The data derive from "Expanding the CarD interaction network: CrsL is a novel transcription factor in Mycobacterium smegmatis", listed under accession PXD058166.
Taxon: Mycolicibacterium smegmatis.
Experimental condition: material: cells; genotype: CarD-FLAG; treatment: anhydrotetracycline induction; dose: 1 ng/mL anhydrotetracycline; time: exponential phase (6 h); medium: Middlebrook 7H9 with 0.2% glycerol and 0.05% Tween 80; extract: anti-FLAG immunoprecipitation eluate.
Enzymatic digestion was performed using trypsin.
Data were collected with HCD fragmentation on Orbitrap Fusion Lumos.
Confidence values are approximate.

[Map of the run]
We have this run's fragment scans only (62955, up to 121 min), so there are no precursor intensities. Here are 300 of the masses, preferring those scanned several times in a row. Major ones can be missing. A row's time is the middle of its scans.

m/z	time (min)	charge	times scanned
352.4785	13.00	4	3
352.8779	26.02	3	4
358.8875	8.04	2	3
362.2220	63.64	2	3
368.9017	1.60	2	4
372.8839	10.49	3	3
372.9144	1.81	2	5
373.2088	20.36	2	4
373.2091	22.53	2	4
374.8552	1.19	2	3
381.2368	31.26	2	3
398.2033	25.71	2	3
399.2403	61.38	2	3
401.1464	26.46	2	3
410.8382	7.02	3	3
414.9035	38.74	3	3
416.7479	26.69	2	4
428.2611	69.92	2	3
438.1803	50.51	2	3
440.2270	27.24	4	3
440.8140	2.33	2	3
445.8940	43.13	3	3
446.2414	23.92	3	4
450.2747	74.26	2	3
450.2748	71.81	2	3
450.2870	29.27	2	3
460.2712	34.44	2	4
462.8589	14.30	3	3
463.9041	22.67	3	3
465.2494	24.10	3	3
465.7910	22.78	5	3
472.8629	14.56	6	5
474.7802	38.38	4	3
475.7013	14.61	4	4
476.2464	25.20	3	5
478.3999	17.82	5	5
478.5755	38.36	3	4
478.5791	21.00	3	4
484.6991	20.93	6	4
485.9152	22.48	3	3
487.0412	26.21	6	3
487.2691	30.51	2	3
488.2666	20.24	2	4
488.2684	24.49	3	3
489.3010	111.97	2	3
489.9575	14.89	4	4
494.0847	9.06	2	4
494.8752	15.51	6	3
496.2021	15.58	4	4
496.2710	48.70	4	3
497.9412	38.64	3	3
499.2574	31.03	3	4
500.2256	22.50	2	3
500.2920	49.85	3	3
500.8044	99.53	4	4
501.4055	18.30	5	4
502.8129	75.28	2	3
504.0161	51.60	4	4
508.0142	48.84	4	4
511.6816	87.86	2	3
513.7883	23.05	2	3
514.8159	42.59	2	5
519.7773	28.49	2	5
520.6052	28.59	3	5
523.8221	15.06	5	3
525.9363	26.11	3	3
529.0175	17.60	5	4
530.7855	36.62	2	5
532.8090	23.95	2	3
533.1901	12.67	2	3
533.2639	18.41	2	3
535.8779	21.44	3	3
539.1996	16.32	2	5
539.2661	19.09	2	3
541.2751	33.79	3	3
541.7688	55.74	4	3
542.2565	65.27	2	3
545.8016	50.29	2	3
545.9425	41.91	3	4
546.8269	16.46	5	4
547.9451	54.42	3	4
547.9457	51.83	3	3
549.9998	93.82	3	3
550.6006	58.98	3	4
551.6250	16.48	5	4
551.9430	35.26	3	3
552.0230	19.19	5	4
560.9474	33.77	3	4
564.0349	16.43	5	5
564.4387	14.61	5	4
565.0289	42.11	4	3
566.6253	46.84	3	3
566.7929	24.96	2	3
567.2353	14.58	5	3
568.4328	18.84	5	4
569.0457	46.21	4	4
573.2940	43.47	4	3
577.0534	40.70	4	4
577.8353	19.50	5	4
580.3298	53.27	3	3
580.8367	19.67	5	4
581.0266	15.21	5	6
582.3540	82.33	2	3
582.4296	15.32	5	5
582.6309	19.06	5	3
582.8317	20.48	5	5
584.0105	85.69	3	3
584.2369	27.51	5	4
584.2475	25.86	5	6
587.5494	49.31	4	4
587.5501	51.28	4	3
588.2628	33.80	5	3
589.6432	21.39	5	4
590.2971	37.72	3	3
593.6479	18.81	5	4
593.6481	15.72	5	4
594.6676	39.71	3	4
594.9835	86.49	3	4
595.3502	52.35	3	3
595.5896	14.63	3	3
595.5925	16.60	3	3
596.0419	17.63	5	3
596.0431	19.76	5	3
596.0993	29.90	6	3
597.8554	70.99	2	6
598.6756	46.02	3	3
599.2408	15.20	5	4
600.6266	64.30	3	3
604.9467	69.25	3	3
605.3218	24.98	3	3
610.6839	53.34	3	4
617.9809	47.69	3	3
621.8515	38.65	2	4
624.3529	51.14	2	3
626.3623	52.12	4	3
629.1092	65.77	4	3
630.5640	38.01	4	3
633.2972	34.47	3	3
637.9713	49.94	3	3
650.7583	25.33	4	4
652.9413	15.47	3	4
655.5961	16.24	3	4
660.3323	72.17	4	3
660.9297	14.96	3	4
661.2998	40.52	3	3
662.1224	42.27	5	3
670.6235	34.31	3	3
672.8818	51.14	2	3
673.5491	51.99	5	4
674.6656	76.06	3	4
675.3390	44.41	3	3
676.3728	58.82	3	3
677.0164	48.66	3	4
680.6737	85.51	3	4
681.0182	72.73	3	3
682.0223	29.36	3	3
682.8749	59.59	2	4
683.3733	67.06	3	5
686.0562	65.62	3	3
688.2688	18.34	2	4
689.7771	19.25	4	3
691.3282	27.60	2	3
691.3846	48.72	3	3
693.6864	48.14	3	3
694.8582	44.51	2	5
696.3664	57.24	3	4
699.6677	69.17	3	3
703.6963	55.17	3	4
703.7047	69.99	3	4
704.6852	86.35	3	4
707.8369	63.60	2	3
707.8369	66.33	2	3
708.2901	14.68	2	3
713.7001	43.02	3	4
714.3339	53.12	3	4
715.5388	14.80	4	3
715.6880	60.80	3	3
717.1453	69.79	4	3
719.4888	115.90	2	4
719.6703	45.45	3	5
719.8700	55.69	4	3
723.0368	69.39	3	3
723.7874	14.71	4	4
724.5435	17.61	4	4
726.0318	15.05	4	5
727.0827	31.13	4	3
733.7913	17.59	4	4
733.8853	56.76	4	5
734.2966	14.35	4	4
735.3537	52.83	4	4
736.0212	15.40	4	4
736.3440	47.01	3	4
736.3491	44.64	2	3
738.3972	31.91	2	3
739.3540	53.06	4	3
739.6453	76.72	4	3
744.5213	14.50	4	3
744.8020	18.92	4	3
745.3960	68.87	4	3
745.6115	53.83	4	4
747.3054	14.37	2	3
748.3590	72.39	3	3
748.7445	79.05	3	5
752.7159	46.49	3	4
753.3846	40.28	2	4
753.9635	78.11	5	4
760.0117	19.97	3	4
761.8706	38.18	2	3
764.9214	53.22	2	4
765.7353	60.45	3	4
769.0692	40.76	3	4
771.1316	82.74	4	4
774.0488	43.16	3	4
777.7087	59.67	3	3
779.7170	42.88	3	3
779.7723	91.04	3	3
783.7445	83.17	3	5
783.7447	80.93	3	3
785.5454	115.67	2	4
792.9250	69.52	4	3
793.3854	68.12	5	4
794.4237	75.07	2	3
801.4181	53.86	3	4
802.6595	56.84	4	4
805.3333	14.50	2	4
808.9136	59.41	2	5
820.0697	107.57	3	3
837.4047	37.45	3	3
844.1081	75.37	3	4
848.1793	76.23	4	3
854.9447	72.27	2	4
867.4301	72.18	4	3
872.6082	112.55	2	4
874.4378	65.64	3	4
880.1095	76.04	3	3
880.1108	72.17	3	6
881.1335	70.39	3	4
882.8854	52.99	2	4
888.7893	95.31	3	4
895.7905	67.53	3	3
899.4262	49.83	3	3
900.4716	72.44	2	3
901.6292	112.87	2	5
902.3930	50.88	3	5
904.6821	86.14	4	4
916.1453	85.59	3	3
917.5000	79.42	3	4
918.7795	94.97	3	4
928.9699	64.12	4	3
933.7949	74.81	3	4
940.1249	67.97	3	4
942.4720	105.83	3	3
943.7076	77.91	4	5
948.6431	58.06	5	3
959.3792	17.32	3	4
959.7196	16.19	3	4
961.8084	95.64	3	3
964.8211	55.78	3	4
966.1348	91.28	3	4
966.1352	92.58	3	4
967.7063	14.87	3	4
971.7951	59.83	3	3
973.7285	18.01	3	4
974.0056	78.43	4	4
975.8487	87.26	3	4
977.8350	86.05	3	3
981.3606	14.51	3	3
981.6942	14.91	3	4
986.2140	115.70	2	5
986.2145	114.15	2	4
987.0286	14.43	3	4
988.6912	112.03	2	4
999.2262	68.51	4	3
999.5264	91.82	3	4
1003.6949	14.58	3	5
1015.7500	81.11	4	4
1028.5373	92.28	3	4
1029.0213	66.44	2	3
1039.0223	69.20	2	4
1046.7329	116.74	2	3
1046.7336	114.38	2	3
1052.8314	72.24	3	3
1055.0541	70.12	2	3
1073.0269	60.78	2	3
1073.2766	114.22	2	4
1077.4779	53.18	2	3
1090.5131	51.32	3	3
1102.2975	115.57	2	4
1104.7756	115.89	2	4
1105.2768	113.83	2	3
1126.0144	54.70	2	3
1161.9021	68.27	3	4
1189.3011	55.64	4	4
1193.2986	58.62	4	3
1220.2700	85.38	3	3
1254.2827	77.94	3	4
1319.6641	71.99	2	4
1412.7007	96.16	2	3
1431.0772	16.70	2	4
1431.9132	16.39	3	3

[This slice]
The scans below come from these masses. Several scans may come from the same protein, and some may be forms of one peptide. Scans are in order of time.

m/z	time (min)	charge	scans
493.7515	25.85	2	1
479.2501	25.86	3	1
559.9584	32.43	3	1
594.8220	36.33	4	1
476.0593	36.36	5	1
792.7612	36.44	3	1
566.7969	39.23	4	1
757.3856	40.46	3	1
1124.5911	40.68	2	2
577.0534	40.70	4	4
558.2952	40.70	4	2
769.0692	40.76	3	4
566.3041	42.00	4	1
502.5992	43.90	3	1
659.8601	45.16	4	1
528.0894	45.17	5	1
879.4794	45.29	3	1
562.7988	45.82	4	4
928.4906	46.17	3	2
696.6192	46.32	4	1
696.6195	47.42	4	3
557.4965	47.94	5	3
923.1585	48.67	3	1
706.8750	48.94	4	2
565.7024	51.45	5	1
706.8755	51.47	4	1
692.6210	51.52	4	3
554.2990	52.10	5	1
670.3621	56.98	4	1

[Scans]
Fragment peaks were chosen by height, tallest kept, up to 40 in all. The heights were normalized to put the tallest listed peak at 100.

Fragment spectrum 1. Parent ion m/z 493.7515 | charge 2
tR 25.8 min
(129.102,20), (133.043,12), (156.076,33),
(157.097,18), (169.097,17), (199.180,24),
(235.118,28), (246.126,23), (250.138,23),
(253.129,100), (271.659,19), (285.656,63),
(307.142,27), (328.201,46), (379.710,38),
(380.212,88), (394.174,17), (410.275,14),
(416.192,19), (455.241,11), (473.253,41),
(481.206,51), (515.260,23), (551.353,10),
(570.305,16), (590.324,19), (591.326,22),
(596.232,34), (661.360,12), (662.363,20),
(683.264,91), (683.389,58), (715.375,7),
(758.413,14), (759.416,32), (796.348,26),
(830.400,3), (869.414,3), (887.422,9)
Rank 1: VGDTVVYPH
Reliability: 99%
Close rivals: none
Protein: RNA polymerase-binding transcription factor CarD (carD, A0R561)
Identified fragments: 156.08 y1+, 253.13 y2+, 416.19 y3+, 515.26 y4+, 715.38 y6+, 830.40 y7+, 887.42 y8+, 157.10 b2+, 235.12 y2-H2O+, 869.41 y8-H2O+, 129.10 a2+

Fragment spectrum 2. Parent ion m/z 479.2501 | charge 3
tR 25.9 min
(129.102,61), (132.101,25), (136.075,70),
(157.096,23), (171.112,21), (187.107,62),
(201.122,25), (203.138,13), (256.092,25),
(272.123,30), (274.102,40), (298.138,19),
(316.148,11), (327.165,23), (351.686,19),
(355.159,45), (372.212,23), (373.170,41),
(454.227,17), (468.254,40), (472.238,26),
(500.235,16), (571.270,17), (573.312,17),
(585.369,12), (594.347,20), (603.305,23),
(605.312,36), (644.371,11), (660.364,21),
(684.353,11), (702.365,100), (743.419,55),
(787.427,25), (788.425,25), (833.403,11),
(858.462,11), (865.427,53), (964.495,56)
Relative to scan 1, the neutral mass is about 449.24 Da heavier. The peaks in common include scan 1's b2+. Shifted by that mass: scan 1's y1+ to 605.31 (y6+ here), y2+ to 702.37 (y7+ here), y3+ to 865.43 (y8+ here), y4+ to 964.50 (y9+ here).
Rank 1: VGDTVVYPHHGAAL
Reliability: 99%
Close rivals: none
Protein: RNA polymerase-binding transcription factor CarD (carD, A0R561)
Identified fragments: 132.10 y1+, 203.14 y2+, 468.25 y5+, 605.31 y6+, 702.37 y7+, 351.69 y7++, 865.43 y8+, 964.50 y9+, 157.10 b2+, 272.12 b3+, 373.17 b4+, 472.24 b5+, 355.16 b4-H2O+, 454.23 b5-H2O+, 129.10 a2+, 201.12 internal TV, 256.09 internal GDT-H2O, 274.10 internal GDT, 298.14 internal DTV-H2O, 316.15 internal DTV, 500.24 internal PHHGA, 571.27 internal PHHGAA, 136.08 imm Y

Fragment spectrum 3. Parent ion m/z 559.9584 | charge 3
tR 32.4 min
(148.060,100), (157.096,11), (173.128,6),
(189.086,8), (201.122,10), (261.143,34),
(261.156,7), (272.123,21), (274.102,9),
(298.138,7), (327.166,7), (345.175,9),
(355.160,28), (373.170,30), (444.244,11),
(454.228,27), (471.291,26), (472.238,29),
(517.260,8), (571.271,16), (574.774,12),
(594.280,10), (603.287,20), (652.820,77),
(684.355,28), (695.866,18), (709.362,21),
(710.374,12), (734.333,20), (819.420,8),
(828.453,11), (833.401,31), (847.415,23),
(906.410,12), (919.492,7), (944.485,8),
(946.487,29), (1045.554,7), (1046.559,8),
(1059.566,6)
Compared with scan 2, this peptide measures about 242.12 Da heavier. Recurring here: that scan's b2+, b3+, b4+ and b5+. Shifted by that mass: that scan's y5+ to 710.37 (y7+ here), y7+ to 944.49 (y9+ here).
Rank 1: VGDTVVYPHHGAALIE
Reliability: 99%
Close rivals: none
Protein: RNA polymerase-binding transcription factor CarD (carD, A0R561)
Identified fragments: 148.06 y1+, 261.14 y2+, 710.37 y7+, 944.49 y9+, 157.10 b2+, 272.12 b3+, 373.17 b4+, 472.24 b5+, 652.82 b13++, 709.36 b14++, 355.16 b4-H2O+, 454.23 b5-H2O+, 345.18 a4+, 444.24 a5+, 173.13 internal TV-CO, 201.12 internal TV, 274.10 internal GDT, 571.27 internal PHHGAA

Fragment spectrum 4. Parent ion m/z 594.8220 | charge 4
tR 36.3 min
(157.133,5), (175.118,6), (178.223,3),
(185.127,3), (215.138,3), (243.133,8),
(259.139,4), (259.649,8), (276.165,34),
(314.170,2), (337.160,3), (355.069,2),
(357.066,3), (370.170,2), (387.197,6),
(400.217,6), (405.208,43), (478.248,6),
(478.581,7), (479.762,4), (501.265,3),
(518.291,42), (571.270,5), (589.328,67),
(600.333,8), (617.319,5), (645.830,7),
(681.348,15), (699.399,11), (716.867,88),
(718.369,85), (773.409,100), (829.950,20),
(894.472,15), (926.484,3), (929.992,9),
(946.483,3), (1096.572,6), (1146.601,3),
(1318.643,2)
Rank 1: KVGDTVVYPHHGAALIEAIETR
Reliability: 99%
Close rivals: none
Protein: RNA polymerase-binding transcription factor CarD (carD, A0R561)
Identified fragments: 175.12 y1+, 276.17 y2+, 405.21 y3+, 518.29 y4+, 259.65 y4++, 589.33 y5+, 718.37 y6+, 400.22 b4+, 501.27 b5+, 600.33 b6+, 699.40 b7+, 1096.57 b10+, 617.32 b11++, 645.83 b12++, 681.35 b13++, 716.87 b14++, 478.25 b14+++, 773.41 b15++, 829.95 b16++, 894.47 b17++, 929.99 b18++, 259.14 y2-NH3+, 387.20 y3-H2O+, 157.13 internal AL-CO, 185.13 internal AL, 215.14 internal IE-CO, 243.13 internal IE, 314.17 internal IEA, 337.16 internal HGAA, 571.27 internal PHHGAA, 478.58 b14+++ isotope

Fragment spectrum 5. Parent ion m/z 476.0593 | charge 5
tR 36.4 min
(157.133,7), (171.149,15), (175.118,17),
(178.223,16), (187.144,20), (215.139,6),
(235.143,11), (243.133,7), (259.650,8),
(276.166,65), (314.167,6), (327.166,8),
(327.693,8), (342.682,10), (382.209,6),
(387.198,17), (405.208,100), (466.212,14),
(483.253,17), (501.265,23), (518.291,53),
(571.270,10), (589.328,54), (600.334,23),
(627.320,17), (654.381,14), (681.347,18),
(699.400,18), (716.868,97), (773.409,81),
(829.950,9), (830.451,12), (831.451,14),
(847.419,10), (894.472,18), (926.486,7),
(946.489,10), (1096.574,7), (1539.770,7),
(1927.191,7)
Same neutral mass as scan 4, at another charge and at about the same time. The peaks in common include scan 4's b16++, b17++, y1+, y2+, y3+, y4+, y4++ and y5+.
Rank 1: KVGDTVVYPHHGAALIEAIETR
Reliability: 99%
Close rivals: none
Protein: RNA polymerase-binding transcription factor CarD (carD, A0R561)
Identified fragments: 175.12 y1+, 276.17 y2+, 405.21 y3+, 518.29 y4+, 259.65 y4++, 589.33 y5+, 831.45 y7+, 501.27 b5+, 600.33 b6+, 699.40 b7+, 1096.57 b10+, 681.35 b13++, 716.87 b14++, 773.41 b15++, 829.95 b16++, 894.47 b17++, 387.20 y3-H2O+, 382.21 b4-H2O+, 483.25 b5-H2O+, 215.14 internal IE-CO, 243.13 internal IE, 571.27 internal PHHGAA, 830.45 b16++ isotope

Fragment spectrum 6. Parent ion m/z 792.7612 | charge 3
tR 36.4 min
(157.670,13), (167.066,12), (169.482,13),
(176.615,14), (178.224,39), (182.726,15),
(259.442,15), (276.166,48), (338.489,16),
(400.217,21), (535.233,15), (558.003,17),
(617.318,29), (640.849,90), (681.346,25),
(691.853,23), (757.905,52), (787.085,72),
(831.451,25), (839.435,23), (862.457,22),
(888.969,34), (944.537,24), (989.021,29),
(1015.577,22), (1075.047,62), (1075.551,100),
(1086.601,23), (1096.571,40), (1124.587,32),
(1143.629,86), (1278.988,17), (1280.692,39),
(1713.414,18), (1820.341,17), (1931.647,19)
Same neutral mass as scan 5, at another charge and at about the same time. Shared peaks include scan 5's b10+, b13++, y2+ and y7+.
Rank 1: KVGDTVVYPHHGAALIEAIETR
Reliability: 99%
Close rivals: none
Protein: RNA polymerase-binding transcription factor CarD (carD, A0R561)
Identified fragments: 276.17 y2+, 831.45 y7+, 944.54 y8+, 1015.58 y9+, 1086.60 y10+, 1143.63 y11+, 1280.69 y12+, 640.85 y12++, 757.91 y14++, 839.44 y15++, 888.97 y16++, 989.02 y18++, 1075.05 y20++, 1124.59 y21++, 400.22 b4+, 862.46 b8+, 1096.57 b10+, 617.32 b11++, 681.35 b13++, 787.09 p-NH3+++, 1075.55 y20++ isotope

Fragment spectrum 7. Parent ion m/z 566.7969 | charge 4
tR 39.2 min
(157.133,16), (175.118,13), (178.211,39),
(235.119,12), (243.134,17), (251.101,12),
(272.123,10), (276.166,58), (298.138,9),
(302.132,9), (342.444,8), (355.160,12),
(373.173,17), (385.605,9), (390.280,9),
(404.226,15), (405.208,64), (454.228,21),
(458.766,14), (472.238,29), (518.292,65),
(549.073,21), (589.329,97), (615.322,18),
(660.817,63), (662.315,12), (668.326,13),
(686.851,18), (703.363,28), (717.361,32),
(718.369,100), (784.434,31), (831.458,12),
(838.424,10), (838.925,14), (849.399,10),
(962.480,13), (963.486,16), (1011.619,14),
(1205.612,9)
Rank 1: VGDTVVYPH(ox)HGAALIEAIETR
Reliability: 25%
Close rivals: VGDTVVYPHH(ox)GAALIEAIETR 25%; VGDTVVYP(ox)HHGAALIEAIETR 25%
Protein: RNA polymerase-binding transcription factor CarD (carD, A0R561), if the peptide is right
Identified fragments (first sequence): 175.12 y1+, 276.17 y2+, 405.21 y3+, 518.29 y4+, 589.33 y5+, 718.37 y6+, 831.46 y7+, 703.36 y19+++, 272.12 b3+, 373.17 b4+, 472.24 b5+, 660.82 b13++, 717.36 b14++, 838.42 b16++, 838.93 y15-NH3++, 355.16 b4-H2O+, 454.23 b5-H2O+, 243.13 internal IE

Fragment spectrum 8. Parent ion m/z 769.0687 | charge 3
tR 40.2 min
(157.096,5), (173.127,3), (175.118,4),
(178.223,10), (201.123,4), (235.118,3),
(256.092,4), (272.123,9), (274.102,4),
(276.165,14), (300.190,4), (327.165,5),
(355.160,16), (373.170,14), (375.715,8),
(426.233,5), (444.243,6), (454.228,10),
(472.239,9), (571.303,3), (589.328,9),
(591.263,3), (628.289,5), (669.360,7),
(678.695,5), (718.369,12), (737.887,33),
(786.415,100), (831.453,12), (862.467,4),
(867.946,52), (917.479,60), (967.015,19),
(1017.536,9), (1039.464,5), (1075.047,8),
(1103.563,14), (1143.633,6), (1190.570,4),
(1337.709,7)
Compared with scan 4, this peptide measures about 71.07 Da lighter. Recurring here: that scan's y1+, y2+, y5+ and y6+.
Rank 1: VGDTVVYPHH(cam)GAALIEAIETR
Reliability: 75%
Close rivals: none
Protein: RNA polymerase-binding transcription factor CarD (carD, A0R561), if the peptide is right
Identified fragments: 175.12 y1+, 276.17 y2+, 589.33 y5+, 718.37 y6+, 831.45 y7+, 1143.63 y11+, 1337.71 y12+, 669.36 y12++, 786.42 y14++, 867.95 y15++, 917.48 y16++, 967.02 y17++, 1017.54 y18++, 678.70 y18+++, 1075.05 y19++, 1103.56 y20++, 157.10 b2+, 272.12 b3+, 373.17 b4+, 472.24 b5+, 571.30 b6+, 355.16 b4-H2O+, 454.23 b5-H2O+, 444.24 a5+, 173.13 internal TV-CO, 201.12 internal TV, 235.12 internal PH, 256.09 internal GDT-H2O, 274.10 internal GDT, 300.19 internal TVV, 628.29 internal PHH(cam)GAA

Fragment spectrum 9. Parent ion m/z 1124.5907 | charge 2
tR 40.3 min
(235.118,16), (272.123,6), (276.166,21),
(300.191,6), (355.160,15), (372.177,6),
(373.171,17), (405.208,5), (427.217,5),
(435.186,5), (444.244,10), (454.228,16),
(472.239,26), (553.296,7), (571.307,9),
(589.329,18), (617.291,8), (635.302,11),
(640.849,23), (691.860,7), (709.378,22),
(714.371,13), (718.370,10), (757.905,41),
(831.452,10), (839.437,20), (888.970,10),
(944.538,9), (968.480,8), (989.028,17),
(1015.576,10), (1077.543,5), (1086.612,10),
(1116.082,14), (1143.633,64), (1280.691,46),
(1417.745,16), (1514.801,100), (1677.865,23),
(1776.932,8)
Against scan 4, the neutral mass is about 128.09 Da lighter. Shared peaks include scan 4's y2+, y3+, y5+ and y6+. Shifted by that mass: scan 4's b4+ to 272.12 (b3+ here), b5+ to 373.17 (b4+ here), b6+ to 472.24 (b5+ here), b7+ to 571.31 (b6+ here), b10+ to 968.48 (b9+ here).
Rank 1: VGDTVVYPHHGAALIEAIETR
Reliability: 99%
Close rivals: none
Protein: RNA polymerase-binding transcription factor CarD (carD, A0R561)
Identified fragments: 276.17 y2+, 405.21 y3+, 589.33 y5+, 718.37 y6+, 831.45 y7+, 944.54 y8+, 1015.58 y9+, 1086.61 y10+, 1143.63 y11+, 1280.69 y12+, 640.85 y12++, 1514.80 y14+, 757.91 y14++, 1677.87 y15+, 839.44 y15++, 1776.93 y16+, 888.97 y16++, 989.03 y18++, 272.12 b3+, 373.17 b4+, 472.24 b5+, 571.31 b6+, 968.48 b9+, 355.16 b4-H2O+, 454.23 b5-H2O+, 553.30 b6-H2O+, 444.24 a5+, 1116.08 p-NH3++, 235.12 internal PH, 300.19 internal TVV, 372.18 internal PHH

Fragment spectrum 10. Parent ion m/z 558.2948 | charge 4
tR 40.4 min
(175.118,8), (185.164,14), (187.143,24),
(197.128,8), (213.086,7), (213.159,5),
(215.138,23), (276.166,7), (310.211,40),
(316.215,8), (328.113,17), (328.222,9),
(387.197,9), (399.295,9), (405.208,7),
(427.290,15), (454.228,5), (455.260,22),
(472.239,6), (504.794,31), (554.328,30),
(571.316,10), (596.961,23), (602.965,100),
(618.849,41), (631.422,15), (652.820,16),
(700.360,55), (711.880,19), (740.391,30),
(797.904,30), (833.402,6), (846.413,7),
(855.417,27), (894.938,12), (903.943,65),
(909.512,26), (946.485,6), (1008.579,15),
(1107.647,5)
Rank 1: VGDTVVYPHHGAALIE(-h2o)AIETR
Reliability: 20%
Close rivals: VGDTVVYPHHGAALIEAIE(-h2o)TR 10%
Protein: RNA polymerase-binding transcription factor CarD (carD, A0R561), if the peptide is right
Identified fragments (first sequence): 175.12 y1+, 276.17 y2+, 405.21 y3+, 700.36 y6+, 472.24 b5+, 652.82 b13++, 387.20 y3-H2O+, 740.39 y14-NH3++, 454.23 b5-H2O+

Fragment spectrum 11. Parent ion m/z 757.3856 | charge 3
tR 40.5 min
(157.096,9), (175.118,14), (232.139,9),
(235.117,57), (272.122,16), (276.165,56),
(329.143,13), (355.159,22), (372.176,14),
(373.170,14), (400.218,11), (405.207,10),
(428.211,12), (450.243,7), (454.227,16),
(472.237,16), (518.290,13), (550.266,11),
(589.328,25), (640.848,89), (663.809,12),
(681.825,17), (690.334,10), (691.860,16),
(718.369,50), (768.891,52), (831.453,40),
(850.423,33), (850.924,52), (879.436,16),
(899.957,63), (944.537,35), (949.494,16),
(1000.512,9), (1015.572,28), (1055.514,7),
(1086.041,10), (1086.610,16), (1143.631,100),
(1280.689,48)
Rank 1: no confident match

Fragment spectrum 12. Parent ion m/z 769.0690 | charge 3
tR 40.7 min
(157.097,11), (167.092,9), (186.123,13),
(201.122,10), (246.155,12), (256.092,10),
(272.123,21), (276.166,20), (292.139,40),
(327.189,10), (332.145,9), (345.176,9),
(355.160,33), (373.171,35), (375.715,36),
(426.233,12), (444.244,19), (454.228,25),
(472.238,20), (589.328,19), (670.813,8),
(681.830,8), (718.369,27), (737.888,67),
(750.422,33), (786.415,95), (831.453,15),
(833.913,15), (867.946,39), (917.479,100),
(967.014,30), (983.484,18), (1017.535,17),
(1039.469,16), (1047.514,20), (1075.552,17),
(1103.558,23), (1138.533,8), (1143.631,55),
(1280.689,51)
Relative to scan 9, the neutral mass is about 57.02 Da heavier. Shared peaks include scan 9's b4+, b5+, y2+, y5+, y6+, y7+, y11+ and y12+. Moved by the same mass, divided by the ion's charge: scan 9's y14++ to 786.42, y15++ to 867.95, y16++ to 917.48, y18++ to 1017.54.
Rank 1: VGDTVVYPH(cam)HGAALIEAIETR
Reliability: 70%
Close rivals: none
Protein: RNA polymerase-binding transcription factor CarD (carD, A0R561), if the peptide is right
Identified fragments: 276.17 y2+, 589.33 y5+, 718.37 y6+, 831.45 y7+, 1143.63 y11+, 1280.69 y12+, 786.42 y14++, 867.95 y15++, 917.48 y16++, 967.01 y17++, 1017.54 y18++, 1103.56 y20++, 157.10 b2+, 272.12 b3+, 373.17 b4+, 472.24 b5+, 355.16 b4-H2O+, 454.23 b5-H2O+, 345.18 a4+, 444.24 a5+, 201.12 internal TV, 292.14 internal PH(cam), 332.15 internal H(cam)H

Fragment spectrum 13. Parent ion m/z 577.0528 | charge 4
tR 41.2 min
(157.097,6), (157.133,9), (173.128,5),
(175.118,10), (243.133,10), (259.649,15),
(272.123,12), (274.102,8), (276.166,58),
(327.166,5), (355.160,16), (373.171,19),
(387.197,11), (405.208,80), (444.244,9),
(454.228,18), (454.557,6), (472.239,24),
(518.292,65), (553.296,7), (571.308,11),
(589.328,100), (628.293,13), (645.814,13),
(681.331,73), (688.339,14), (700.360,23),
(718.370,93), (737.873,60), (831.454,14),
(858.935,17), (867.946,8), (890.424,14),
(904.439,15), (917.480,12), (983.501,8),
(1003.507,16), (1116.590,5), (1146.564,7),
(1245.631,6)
Rank 1: VGDTVVYPHH(cam)GAALIEAIETR
Reliability: 35%
Close rivals: VGDTVVYPH(cam)HGAALIEAIETR 35%
Protein: RNA polymerase-binding transcription factor CarD (carD, A0R561), if the peptide is right
Identified fragments (first sequence): 175.12 y1+, 276.17 y2+, 405.21 y3+, 518.29 y4+, 259.65 y4++, 589.33 y5+, 718.37 y6+, 831.45 y7+, 867.95 y15++, 917.48 y16++, 157.10 b2+, 272.12 b3+, 373.17 b4+, 472.24 b5+, 571.31 b6+, 645.81 b12++, 681.33 b13++, 454.56 b13+++, 737.87 b14++, 858.94 b16++, 387.20 y3-H2O+, 700.36 y6-H2O+, 355.16 b4-H2O+, 454.23 b5-H2O+, 553.30 b6-H2O+, 444.24 a5+, 243.13 internal IE, 274.10 internal GDT, 628.29 internal PHH(cam)GAA

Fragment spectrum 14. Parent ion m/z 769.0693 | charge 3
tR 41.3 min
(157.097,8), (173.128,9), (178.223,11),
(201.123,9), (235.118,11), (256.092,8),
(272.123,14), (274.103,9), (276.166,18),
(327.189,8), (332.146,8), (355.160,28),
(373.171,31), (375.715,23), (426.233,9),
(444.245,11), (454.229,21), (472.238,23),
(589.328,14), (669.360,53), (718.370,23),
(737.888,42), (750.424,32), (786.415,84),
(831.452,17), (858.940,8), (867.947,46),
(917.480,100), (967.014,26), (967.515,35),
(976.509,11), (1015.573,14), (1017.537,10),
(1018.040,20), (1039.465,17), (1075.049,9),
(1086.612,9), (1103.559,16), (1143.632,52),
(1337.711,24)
Against scan 9, this peptide measures about 57.02 Da heavier. Recurring here: that scan's b5+, y2+, y5+, y6+, y7+, y9+, y10+ and y11+. Shifted by that mass, divided by the ion's charge: scan 9's y12+ to 1337.71, y12++ to 669.36, y14++ to 786.42, y15++ to 867.95, y16++ to 917.48.
Rank 1: VGDTVVYPHH(cam)GAALIEAIETR
Reliability: 90%
Close rivals: none
Protein: RNA polymerase-binding transcription factor CarD (carD, A0R561)
Identified fragments: 276.17 y2+, 589.33 y5+, 718.37 y6+, 831.45 y7+, 1015.57 y9+, 1086.61 y10+, 1143.63 y11+, 1337.71 y12+, 669.36 y12++, 786.42 y14++, 867.95 y15++, 917.48 y16++, 967.01 y17++, 1017.54 y18++, 1075.05 y19++, 1103.56 y20++, 157.10 b2+, 272.12 b3+, 373.17 b4+, 472.24 b5+, 858.94 b16++, 355.16 b4-H2O+, 454.23 b5-H2O+, 444.25 a5+, 173.13 internal TV-CO, 201.12 internal TV, 235.12 internal PH, 256.09 internal GDT-H2O, 274.10 internal GDT, 332.15 internal HH(cam), 967.52 y17++ isotope, 1018.04 y18++ isotope

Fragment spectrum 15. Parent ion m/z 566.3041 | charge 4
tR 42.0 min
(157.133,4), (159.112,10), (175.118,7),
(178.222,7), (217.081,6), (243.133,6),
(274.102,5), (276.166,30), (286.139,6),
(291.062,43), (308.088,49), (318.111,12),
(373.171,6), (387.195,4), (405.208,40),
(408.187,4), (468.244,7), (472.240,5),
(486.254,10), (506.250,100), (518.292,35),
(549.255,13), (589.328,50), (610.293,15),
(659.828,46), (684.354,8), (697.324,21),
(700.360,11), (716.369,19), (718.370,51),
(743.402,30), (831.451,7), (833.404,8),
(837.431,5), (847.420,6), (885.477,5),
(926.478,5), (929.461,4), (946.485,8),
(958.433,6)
Rank 1: unknown

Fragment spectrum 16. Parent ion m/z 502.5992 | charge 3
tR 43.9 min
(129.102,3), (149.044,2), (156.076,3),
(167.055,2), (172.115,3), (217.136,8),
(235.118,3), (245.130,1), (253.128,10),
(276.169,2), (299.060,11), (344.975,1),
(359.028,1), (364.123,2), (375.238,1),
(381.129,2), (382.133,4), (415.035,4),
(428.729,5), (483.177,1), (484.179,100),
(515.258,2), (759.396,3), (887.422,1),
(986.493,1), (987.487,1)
Against scan 1, the neutral mass is about 519.29 Da heavier. The peaks in common include that scan's y1+, y2+, y4+ and y8+.
Rank 1: MIFKVGDTVVYPH
Reliability: 90%
Close rivals: none
Protein: RNA polymerase-binding transcription factor CarD (carD, A0R561)
Identified fragments: 156.08 y1+, 253.13 y2+, 515.26 y4+, 887.42 y8+, 986.49 y9+, 245.13 b2+, 235.12 y2-H2O+, 217.14 a2+

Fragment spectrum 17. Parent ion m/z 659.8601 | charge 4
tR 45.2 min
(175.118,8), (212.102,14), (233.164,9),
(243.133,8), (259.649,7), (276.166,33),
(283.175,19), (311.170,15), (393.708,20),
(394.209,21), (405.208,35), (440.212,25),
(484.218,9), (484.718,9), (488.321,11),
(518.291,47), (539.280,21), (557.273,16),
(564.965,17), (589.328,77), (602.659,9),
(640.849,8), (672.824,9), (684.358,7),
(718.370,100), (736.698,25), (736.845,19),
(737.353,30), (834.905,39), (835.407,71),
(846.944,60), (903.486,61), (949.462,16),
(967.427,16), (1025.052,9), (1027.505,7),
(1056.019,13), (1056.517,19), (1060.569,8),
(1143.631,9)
Relative to scan 6, the neutral mass is about 260.15 Da heavier. Recurring here: scan 6's y2+, y11+ and y12++.
Rank 1: IFKVGDTVVYPHHGAALIEAIETR
Reliability: 90%
Close rivals: none
Protein: RNA polymerase-binding transcription factor CarD (carD, A0R561)
Identified fragments: 175.12 y1+, 276.17 y2+, 405.21 y3+, 518.29 y4+, 259.65 y4++, 589.33 y5+, 718.37 y6+, 1143.63 y11+, 640.85 y12++, 488.32 b4+, 846.94 b16++, 564.97 b16+++, 903.49 b17++, 602.66 b17+++, 233.16 a2+, 243.13 internal IE

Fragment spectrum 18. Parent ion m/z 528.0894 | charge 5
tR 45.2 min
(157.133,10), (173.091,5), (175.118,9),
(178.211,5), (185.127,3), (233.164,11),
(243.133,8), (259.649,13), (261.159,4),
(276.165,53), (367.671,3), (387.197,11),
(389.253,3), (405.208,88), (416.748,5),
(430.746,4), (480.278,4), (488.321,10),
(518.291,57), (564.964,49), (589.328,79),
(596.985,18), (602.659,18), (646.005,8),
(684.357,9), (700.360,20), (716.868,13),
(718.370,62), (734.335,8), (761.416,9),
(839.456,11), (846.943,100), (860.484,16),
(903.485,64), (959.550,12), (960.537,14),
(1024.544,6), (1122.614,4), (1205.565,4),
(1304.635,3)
Same neutral mass as scan 17, in a different charge state and at about the same time. Recurring here: that scan's b17+++, y1+, y2+, y3+, y4+, y4++, y5+ and y6+.
Rank 1: IFKVGDTVVYPHHGAALIEAIETR
Reliability: 99%
Close rivals: none
Protein: RNA polymerase-binding transcription factor CarD (carD, A0R561)
Identified fragments: 175.12 y1+, 276.17 y2+, 405.21 y3+, 518.29 y4+, 259.65 y4++, 589.33 y5+, 718.37 y6+, 261.16 b2+, 389.25 b3+, 488.32 b4+, 761.42 b7+, 860.48 b8+, 430.75 b8++, 959.55 b9+, 480.28 b9++, 1122.61 b10+, 846.94 b16++, 564.96 b16+++, 903.49 b17++, 602.66 b17+++, 1024.54 b19++, 387.20 y3-H2O+, 700.36 y6-H2O+, 233.16 a2+, 157.13 internal AL-CO, 185.13 internal AL, 243.13 internal IE

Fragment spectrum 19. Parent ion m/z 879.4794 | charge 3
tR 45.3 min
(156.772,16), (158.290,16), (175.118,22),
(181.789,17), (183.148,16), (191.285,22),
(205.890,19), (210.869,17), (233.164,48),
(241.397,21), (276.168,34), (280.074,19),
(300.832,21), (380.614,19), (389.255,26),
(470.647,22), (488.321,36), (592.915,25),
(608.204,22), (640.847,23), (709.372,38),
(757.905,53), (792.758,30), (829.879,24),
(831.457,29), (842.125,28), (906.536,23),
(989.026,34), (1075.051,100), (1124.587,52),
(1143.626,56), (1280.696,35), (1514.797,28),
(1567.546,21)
Same neutral mass as scan 17, at another charge and at about the same time. The peaks in common include scan 17's b4+, y1+, y2+, y11+ and y12++.
Rank 1: IFKVGDTVVYPHHGAALIEAIETR
Reliability: 90%
Close rivals: none
Protein: RNA polymerase-binding transcription factor CarD (carD, A0R561)
Identified fragments: 175.12 y1+, 276.17 y2+, 831.46 y7+, 1143.63 y11+, 1280.70 y12+, 640.85 y12++, 709.37 y13++, 1514.80 y14+, 757.91 y14++, 989.03 y18++, 1075.05 y20++, 1124.59 y21++, 792.76 y22+++, 389.26 b3+, 488.32 b4+, 233.16 a2+

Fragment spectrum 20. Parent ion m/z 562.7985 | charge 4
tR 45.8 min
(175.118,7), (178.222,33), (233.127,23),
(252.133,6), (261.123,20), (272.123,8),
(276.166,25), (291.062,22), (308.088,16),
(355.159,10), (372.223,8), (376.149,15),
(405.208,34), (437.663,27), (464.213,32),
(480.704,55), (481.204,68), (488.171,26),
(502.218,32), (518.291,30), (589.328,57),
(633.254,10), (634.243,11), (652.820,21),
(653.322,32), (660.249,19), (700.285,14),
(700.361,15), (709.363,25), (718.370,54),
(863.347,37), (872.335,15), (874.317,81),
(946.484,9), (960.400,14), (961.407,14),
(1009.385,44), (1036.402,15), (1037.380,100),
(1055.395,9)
The same neutral mass as scan 9, at another charge, but 5 min later. Recurring here: scan 9's b3+, y2+, y3+, y5+ and y6+.
Rank 1: VGDTVVYPHHGAALIEAIETR
Reliability: 90%
Close rivals: none
Protein: RNA polymerase-binding transcription factor CarD (carD, A0R561)
Identified fragments: 175.12 y1+, 276.17 y2+, 405.21 y3+, 518.29 y4+, 589.33 y5+, 718.37 y6+, 272.12 b3+, 652.82 b13++, 709.36 b14++, 700.36 y6-H2O+, 355.16 b4-H2O+, 653.32 b13++ isotope

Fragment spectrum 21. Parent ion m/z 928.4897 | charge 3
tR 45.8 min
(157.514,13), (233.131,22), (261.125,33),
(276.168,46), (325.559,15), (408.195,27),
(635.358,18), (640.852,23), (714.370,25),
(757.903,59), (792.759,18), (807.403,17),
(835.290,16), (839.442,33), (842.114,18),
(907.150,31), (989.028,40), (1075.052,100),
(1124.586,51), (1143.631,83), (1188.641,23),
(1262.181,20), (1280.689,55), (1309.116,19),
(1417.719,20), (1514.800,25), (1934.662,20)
Relative to scan 19, the neutral mass is about 147.03 Da heavier. Recurring here: that scan's y12+, y12++, y14+, y14++, y18++, y20++, y21++ and y22+++. Shifted by that mass: that scan's b4+ to 635.36 (b5+ here).
Rank 1: M(ox)IFKVGDTVVYPHHGAALIEAIETR
Reliability: 90%
Close rivals: none
Protein: RNA polymerase-binding transcription factor CarD (carD, A0R561)
Identified fragments: 276.17 y2+, 1143.63 y11+, 1280.69 y12+, 640.85 y12++, 1514.80 y14+, 757.90 y14++, 839.44 y15++, 989.03 y18++, 1075.05 y20++, 1124.59 y21++, 1188.64 y22++, 792.76 y22+++, 1262.18 y23++, 261.13 b2+, 408.20 b3+, 635.36 b5+, 807.40 b7+, 233.13 a2+, 907.15 p-CH4SO+++

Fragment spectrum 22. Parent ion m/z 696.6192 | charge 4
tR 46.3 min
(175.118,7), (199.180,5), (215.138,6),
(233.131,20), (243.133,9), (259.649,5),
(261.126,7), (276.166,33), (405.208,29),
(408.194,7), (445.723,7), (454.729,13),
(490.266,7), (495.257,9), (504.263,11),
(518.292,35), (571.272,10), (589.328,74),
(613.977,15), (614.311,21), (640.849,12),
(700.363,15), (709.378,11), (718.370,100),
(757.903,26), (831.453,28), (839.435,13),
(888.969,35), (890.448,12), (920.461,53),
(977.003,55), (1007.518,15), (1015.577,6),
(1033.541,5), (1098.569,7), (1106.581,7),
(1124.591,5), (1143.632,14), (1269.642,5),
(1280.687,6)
The same neutral mass as scan 21, in a different charge state. Recurring here: scan 21's b3+, y2+, y11+, y12+, y12++, y14++, y15++ and y21++.
Rank 1: M(ox)IFKVGDTVVYPHHGAALIEAIETR
Reliability: 99%
Close rivals: none
Protein: RNA polymerase-binding transcription factor CarD (carD, A0R561)
Identified fragments: 175.12 y1+, 276.17 y2+, 405.21 y3+, 518.29 y4+, 259.65 y4++, 589.33 y5+, 718.37 y6+, 831.45 y7+, 1015.58 y9+, 1143.63 y11+, 1280.69 y12+, 640.85 y12++, 709.38 y13++, 757.90 y14++, 839.44 y15++, 888.97 y16++, 1124.59 y21++, 261.13 b2+, 408.19 b3+, 454.73 b8++, 1007.52 b9+, 504.26 b9++, 1106.58 b10+, 1269.64 b11+, 920.46 b17++, 613.98 b17+++, 977.00 b18++, 1033.54 b19++, 700.36 y6-H2O+, 890.45 b8-H2O+, 445.72 b8-H2O++, 495.26 b9-H2O++, 233.13 a2+, 215.14 internal IE-CO, 243.13 internal IE, 571.27 internal PHHGAA, 614.31 b17+++ isotope

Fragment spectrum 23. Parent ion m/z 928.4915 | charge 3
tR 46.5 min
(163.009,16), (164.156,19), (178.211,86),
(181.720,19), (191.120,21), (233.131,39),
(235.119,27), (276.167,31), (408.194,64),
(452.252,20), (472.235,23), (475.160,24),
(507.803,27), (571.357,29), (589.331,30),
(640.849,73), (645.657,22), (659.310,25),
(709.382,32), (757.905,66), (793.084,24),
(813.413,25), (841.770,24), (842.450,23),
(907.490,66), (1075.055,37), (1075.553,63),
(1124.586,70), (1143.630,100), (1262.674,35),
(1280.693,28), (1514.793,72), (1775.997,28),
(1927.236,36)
Same neutral mass as scan 22, in a different charge state and at about the same time. Shared peaks include that scan's y2+, y5+, y11+, y12+, y12++, y13++, y14++ and y21++.
Rank 1: M(ox)IFKVGDTVVYPHHGAALIEAIETR
Reliability: 90%
Close rivals: none
Protein: RNA polymerase-binding transcription factor CarD (carD, A0R561)
Identified fragments: 276.17 y2+, 589.33 y5+, 1143.63 y11+, 1280.69 y12+, 640.85 y12++, 709.38 y13++, 1514.79 y14+, 757.91 y14++, 1075.06 y20++, 1124.59 y21++, 408.19 b3+, 1262.67 y12-H2O+, 571.36 b5-CH4SO+, 233.13 a2+, 235.12 internal PH, 1075.55 y20++ isotope

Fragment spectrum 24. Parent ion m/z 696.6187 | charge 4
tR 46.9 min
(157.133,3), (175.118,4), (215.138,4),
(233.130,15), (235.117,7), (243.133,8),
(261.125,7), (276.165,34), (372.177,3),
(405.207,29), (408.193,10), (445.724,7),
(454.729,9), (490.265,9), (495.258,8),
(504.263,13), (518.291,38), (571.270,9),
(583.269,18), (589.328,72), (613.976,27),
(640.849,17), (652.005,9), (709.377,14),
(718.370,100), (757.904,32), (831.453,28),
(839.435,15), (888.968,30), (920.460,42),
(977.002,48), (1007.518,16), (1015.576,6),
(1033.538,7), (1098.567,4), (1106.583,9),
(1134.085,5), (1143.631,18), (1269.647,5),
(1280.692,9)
The same neutral mass as scan 21, in a different charge state. Recurring here: scan 21's b2+, b3+, y2+, y11+, y12+, y12++, y14++ and y15++.
Rank 1: M(ox)IFKVGDTVVYPHHGAALIEAIETR
Reliability: 99%
Close rivals: none
Protein: RNA polymerase-binding transcription factor CarD (carD, A0R561)
Identified fragments: 175.12 y1+, 276.17 y2+, 405.21 y3+, 518.29 y4+, 589.33 y5+, 718.37 y6+, 831.45 y7+, 1015.58 y9+, 1143.63 y11+, 1280.69 y12+, 640.85 y12++, 709.38 y13++, 757.90 y14++, 839.44 y15++, 888.97 y16++, 261.13 b2+, 408.19 b3+, 454.73 b8++, 1007.52 b9+, 504.26 b9++, 1106.58 b10+, 1269.65 b11+, 920.46 b17++, 613.98 b17+++, 977.00 b18++, 1033.54 b19++, 445.72 b8-H2O++, 495.26 b9-H2O++, 233.13 a2+, 215.14 internal IE-CO, 235.12 internal PH, 243.13 internal IE, 372.18 internal PHH, 571.27 internal PHHGAA

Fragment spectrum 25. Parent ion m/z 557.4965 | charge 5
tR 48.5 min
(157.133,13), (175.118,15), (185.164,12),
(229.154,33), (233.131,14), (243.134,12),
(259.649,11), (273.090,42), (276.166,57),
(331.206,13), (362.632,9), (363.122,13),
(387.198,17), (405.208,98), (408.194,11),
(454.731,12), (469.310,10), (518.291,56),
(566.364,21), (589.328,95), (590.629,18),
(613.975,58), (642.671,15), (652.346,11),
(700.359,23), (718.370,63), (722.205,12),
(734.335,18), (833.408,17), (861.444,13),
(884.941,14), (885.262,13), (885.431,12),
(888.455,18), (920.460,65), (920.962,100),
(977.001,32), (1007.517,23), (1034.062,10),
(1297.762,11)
Same neutral mass as scan 24, at another charge, but 2 min later. Shared peaks include scan 24's b17+++, b18++, y1+, y2+, y3+, y4+, y5+ and y6+.
Rank 1: M(ox)IFKVGDTVVYPHHGAALIEAIETR
Reliability: 99%
Close rivals: none
Protein: RNA polymerase-binding transcription factor CarD (carD, A0R561)
Identified fragments: 175.12 y1+, 276.17 y2+, 405.21 y3+, 518.29 y4+, 259.65 y4++, 589.33 y5+, 718.37 y6+, 408.19 b3+, 454.73 b8++, 1007.52 b9+, 884.94 b16++, 920.46 b17++, 613.98 b17+++, 977.00 b18++, 387.20 y3-H2O+, 700.36 y6-H2O+, 233.13 a2+, 243.13 internal IE, 920.96 b17++ isotope

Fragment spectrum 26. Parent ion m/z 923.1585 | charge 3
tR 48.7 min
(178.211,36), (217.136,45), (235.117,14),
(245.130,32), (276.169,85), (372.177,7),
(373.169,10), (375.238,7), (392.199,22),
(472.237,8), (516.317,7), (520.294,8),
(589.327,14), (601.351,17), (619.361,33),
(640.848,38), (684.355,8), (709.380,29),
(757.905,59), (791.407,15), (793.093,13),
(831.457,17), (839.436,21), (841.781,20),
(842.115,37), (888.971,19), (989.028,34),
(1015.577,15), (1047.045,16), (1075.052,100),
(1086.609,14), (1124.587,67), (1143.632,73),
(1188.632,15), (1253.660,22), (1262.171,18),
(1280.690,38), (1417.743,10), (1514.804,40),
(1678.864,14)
Compared with scan 24, this peptide measures about 15.99 Da lighter. Shared peaks include scan 24's y9+, y11+, y12+, y12++, y13++, y14++, y15++ and y16++. Shifted by that mass: scan 24's b2+ to 245.13, b3+ to 392.20, b11+ to 1253.66.
Rank 1: MIFKVGDTVVYPHHGAALIEAIETR
Reliability: 99%
Close rivals: none
Protein: RNA polymerase-binding transcription factor CarD (carD, A0R561)
Identified fragments: 276.17 y2+, 589.33 y5+, 831.46 y7+, 1015.58 y9+, 1086.61 y10+, 1143.63 y11+, 1280.69 y12+, 640.85 y12++, 1417.74 y13+, 709.38 y13++, 1514.80 y14+, 757.91 y14++, 839.44 y15++, 888.97 y16++, 989.03 y18++, 1075.05 y20++, 1124.59 y21++, 1188.63 y22++, 1262.17 y23++, 841.78 y23+++, 245.13 b2+, 392.20 b3+, 520.29 b4+, 619.36 b5+, 791.41 b7+, 1253.66 b11+, 601.35 b5-H2O+, 217.14 a2+, 235.12 internal PH, 372.18 internal PHH, 373.17 internal VGDT, 375.24 internal FKV, 842.12 y23+++ isotope

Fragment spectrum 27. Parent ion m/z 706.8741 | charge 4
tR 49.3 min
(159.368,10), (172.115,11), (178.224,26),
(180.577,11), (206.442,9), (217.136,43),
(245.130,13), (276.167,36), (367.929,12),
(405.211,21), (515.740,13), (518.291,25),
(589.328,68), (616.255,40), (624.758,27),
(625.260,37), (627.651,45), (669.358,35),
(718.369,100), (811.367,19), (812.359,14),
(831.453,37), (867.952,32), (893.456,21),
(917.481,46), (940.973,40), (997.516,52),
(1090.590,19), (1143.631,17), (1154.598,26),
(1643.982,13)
Compared with scan 26, the neutral mass is about 57.01 Da heavier. The peaks in common include scan 26's b2+, y2+, y5+, y7+ and y11+. Moved by the same mass, divided by the ion's charge: scan 26's y12++ to 669.36, y15++ to 867.95, y16++ to 917.48.
Rank 1: MIFKVGDTVVYPHH(cam)GAALIEAIETR
Reliability: 70%
Close rivals: none
Protein: RNA polymerase-binding transcription factor CarD (carD, A0R561), if the peptide is right
Identified fragments: 276.17 y2+, 405.21 y3+, 518.29 y4+, 589.33 y5+, 718.37 y6+, 831.45 y7+, 1143.63 y11+, 669.36 y12++, 867.95 y15++, 917.48 y16++, 245.13 b2+, 1090.59 b10+, 940.97 b17++, 627.65 b17+++, 997.52 b18++, 217.14 a2+

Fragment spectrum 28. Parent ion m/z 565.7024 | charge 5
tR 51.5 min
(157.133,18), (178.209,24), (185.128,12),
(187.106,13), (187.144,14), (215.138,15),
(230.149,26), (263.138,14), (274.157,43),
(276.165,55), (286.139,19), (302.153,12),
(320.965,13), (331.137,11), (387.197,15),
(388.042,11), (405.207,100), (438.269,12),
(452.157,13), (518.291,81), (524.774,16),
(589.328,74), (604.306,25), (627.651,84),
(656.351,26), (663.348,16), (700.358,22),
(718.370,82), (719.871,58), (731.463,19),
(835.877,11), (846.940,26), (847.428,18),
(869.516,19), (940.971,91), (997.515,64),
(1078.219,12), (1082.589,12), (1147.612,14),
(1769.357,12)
Rank 1: (cam)-MIFKVGDTVVYPHHGAALIEAIETR
Reliability: 35%
Close rivals: none
Protein: RNA polymerase-binding transcription factor CarD (carD, A0R561), if the peptide is right
Identified fragments: 276.17 y2+, 405.21 y3+, 518.29 y4+, 589.33 y5+, 718.37 y6+, 302.15 b2+, 524.77 b9++, 1147.61 b10+, 940.97 b17++, 627.65 b17+++, 997.52 b18++, 387.20 y3-H2O+, 700.36 y6-H2O+, 274.16 a2+, 157.13 internal AL-CO, 185.13 internal AL, 263.14 internal VY

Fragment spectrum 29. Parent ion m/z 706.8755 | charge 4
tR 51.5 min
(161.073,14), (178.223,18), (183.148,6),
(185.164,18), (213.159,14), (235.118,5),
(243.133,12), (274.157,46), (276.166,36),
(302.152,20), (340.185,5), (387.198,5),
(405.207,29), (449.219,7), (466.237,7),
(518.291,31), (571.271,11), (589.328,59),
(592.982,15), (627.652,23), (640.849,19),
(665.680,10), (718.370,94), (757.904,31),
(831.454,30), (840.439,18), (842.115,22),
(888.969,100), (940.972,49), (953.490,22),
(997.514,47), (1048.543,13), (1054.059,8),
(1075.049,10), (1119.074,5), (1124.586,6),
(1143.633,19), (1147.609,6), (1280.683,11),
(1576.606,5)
Against scan 26, the neutral mass is about 57.02 Da heavier. The peaks in common include that scan's y7+, y11+, y12+, y12++, y14++, y16++, y20++ and y21++. Shifted by that mass: scan 26's b2+ to 302.15, b3+ to 449.22.
Rank 1: (cam)-MIFKVGDTVVYPHHGAALIEAIETR
Reliability: 60%
Close rivals: M(cam)IFKVGDTVVYPHHGAALIEAIETR 10%
Protein: RNA polymerase-binding transcription factor CarD (carD, A0R561), if the peptide is right
Identified fragments (first sequence): 276.17 y2+, 405.21 y3+, 518.29 y4+, 589.33 y5+, 718.37 y6+, 831.45 y7+, 1143.63 y11+, 1280.68 y12+, 640.85 y12++, 757.90 y14++, 888.97 y16++, 592.98 y16+++, 1075.05 y20++, 1124.59 y21++, 302.15 b2+, 449.22 b3+, 1048.54 b9+, 1147.61 b10+, 940.97 b17++, 627.65 b17+++, 997.51 b18++, 1054.06 b19++, 387.20 y3-H2O+, 466.24 b8-H2O++, 161.07 a1+, 274.16 a2+, 235.12 internal PH, 243.13 internal IE, 571.27 internal PHHGAA

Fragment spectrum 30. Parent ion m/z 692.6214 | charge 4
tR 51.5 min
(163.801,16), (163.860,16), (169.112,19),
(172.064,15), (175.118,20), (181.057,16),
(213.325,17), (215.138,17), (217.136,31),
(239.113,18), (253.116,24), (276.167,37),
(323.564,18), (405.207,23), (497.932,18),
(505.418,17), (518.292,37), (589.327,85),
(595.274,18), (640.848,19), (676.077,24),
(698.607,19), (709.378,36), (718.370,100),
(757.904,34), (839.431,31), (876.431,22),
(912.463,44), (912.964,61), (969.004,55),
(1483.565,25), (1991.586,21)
The same neutral mass as scan 26, at another charge, but 3 min later. Shared peaks include scan 26's y2+, y5+, y12++, y13++, y14++ and y15++.
Rank 1: MIFKVGDTVVYPHHGAALIEAIETR
Reliability: 99%
Close rivals: none
Protein: RNA polymerase-binding transcription factor CarD (carD, A0R561)
Identified fragments: 175.12 y1+, 276.17 y2+, 405.21 y3+, 518.29 y4+, 589.33 y5+, 718.37 y6+, 640.85 y12++, 709.38 y13++, 757.90 y14++, 839.43 y15++, 912.46 b17++, 969.00 b18++, 217.14 a2+, 912.96 b17++ isotope

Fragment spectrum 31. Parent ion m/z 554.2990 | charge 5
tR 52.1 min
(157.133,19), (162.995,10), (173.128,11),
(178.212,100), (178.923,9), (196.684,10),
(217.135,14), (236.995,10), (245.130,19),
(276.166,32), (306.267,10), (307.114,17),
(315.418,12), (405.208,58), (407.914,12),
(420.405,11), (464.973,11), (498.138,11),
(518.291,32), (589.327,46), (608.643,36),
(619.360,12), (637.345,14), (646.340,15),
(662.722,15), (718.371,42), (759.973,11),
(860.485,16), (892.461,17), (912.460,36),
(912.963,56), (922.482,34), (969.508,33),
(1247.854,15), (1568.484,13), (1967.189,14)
Same neutral mass as scan 30, in a different charge state. Shared peaks include scan 30's b17++, y2+, y3+, y4+, y5+ and y6+.
Rank 1: MIFKVGDTVVYPHHGAALIEAIETR
Reliability: 90%
Close rivals: none
Protein: RNA polymerase-binding transcription factor CarD (carD, A0R561)
Identified fragments: 276.17 y2+, 405.21 y3+, 518.29 y4+, 589.33 y5+, 718.37 y6+, 245.13 b2+, 619.36 b5+, 892.46 b8+, 912.46 b17++, 608.64 b17+++, 646.34 b18+++, 217.14 a2+, 912.96 b17++ isotope

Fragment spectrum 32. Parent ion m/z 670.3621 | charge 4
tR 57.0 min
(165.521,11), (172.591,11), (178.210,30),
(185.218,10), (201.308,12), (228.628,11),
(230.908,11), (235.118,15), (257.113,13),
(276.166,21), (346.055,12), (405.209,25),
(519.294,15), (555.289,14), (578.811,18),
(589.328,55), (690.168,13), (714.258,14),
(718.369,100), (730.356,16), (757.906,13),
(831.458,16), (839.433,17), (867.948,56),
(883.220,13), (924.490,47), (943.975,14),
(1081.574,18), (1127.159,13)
Against scan 19, this peptide measures about 42.00 Da heavier. Shared peaks include that scan's y2+, y7+ and y14++.
Rank 1: (ac)-IFKVGDTVVYPHHGAALIEAIETR
Reliability: 90%
Close rivals: none
Protein: RNA polymerase-binding transcription factor CarD (carD, A0R561)
Identified fragments: 276.17 y2+, 405.21 y3+, 589.33 y5+, 718.37 y6+, 831.46 y7+, 757.91 y14++, 839.43 y15++, 555.29 b15+++, 867.95 b16++, 924.49 b17++, 235.12 internal PH

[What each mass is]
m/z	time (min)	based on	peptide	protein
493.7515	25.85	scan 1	VGDTVVYPH	carD
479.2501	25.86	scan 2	VGDTVVYPHHGAAL	carD
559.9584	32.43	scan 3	VGDTVVYPHHGAALIE	carD
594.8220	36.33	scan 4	KVGDTVVYPHHGAALIEAIETR	carD
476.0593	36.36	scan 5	KVGDTVVYPHHGAALIEAIETR	carD
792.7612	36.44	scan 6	KVGDTVVYPHHGAALIEAIETR	carD
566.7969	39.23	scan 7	VGDTVVYPH(ox)HGAALIEAIETR (only a guess)	carD, if the peptide is right
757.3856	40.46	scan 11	not assigned	-
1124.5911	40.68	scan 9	VGDTVVYPHHGAALIEAIETR	carD
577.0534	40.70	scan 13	VGDTVVYPHH(cam)GAALIEAIETR (only a guess)	carD, if the peptide is right
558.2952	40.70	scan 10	VGDTVVYPHHGAALIE(-h2o)AIETR (only a guess)	carD, if the peptide is right
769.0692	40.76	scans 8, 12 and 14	VGDTVVYPHH(cam)GAALIEAIETR	carD
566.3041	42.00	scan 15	not assigned	-
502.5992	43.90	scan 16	MIFKVGDTVVYPH	carD
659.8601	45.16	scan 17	IFKVGDTVVYPHHGAALIEAIETR	carD
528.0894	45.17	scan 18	IFKVGDTVVYPHHGAALIEAIETR	carD
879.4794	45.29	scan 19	IFKVGDTVVYPHHGAALIEAIETR	carD
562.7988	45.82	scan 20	VGDTVVYPHHGAALIEAIETR	carD
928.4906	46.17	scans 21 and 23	M(ox)IFKVGDTVVYPHHGAALIEAIETR	carD
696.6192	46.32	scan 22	M(ox)IFKVGDTVVYPHHGAALIEAIETR	carD
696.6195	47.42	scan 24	M(ox)IFKVGDTVVYPHHGAALIEAIETR	carD
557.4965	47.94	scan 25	M(ox)IFKVGDTVVYPHHGAALIEAIETR	carD
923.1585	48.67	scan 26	MIFKVGDTVVYPHHGAALIEAIETR	carD
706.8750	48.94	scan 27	MIFKVGDTVVYPHH(cam)GAALIEAIETR (uncertain)	carD, if the peptide is right
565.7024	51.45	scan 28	(cam)-MIFKVGDTVVYPHHGAALIEAIETR (only a guess)	carD, if the peptide is right
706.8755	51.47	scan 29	(cam)-MIFKVGDTVVYPHHGAALIEAIETR (uncertain)	carD, if the peptide is right
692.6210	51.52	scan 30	MIFKVGDTVVYPHHGAALIEAIETR	carD
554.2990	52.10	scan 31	MIFKVGDTVVYPHHGAALIEAIETR	carD
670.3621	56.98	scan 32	(ac)-IFKVGDTVVYPHHGAALIEAIETR	carD

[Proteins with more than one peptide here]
- Scans 1, 2, 3, 4, 5, 6, 9, 14, 16, 17, 18, 19, 20, 21, 22, 23, 24, 25, 26, 30, 31 and 32: 8 peptides of RNA polymerase-binding transcription factor CarD (carD, A0R561). These scans cover residues 1-25 of its 162 residues. Scans 7, 8, 10, 12, 13, 27, 28 and 29 may belong here too.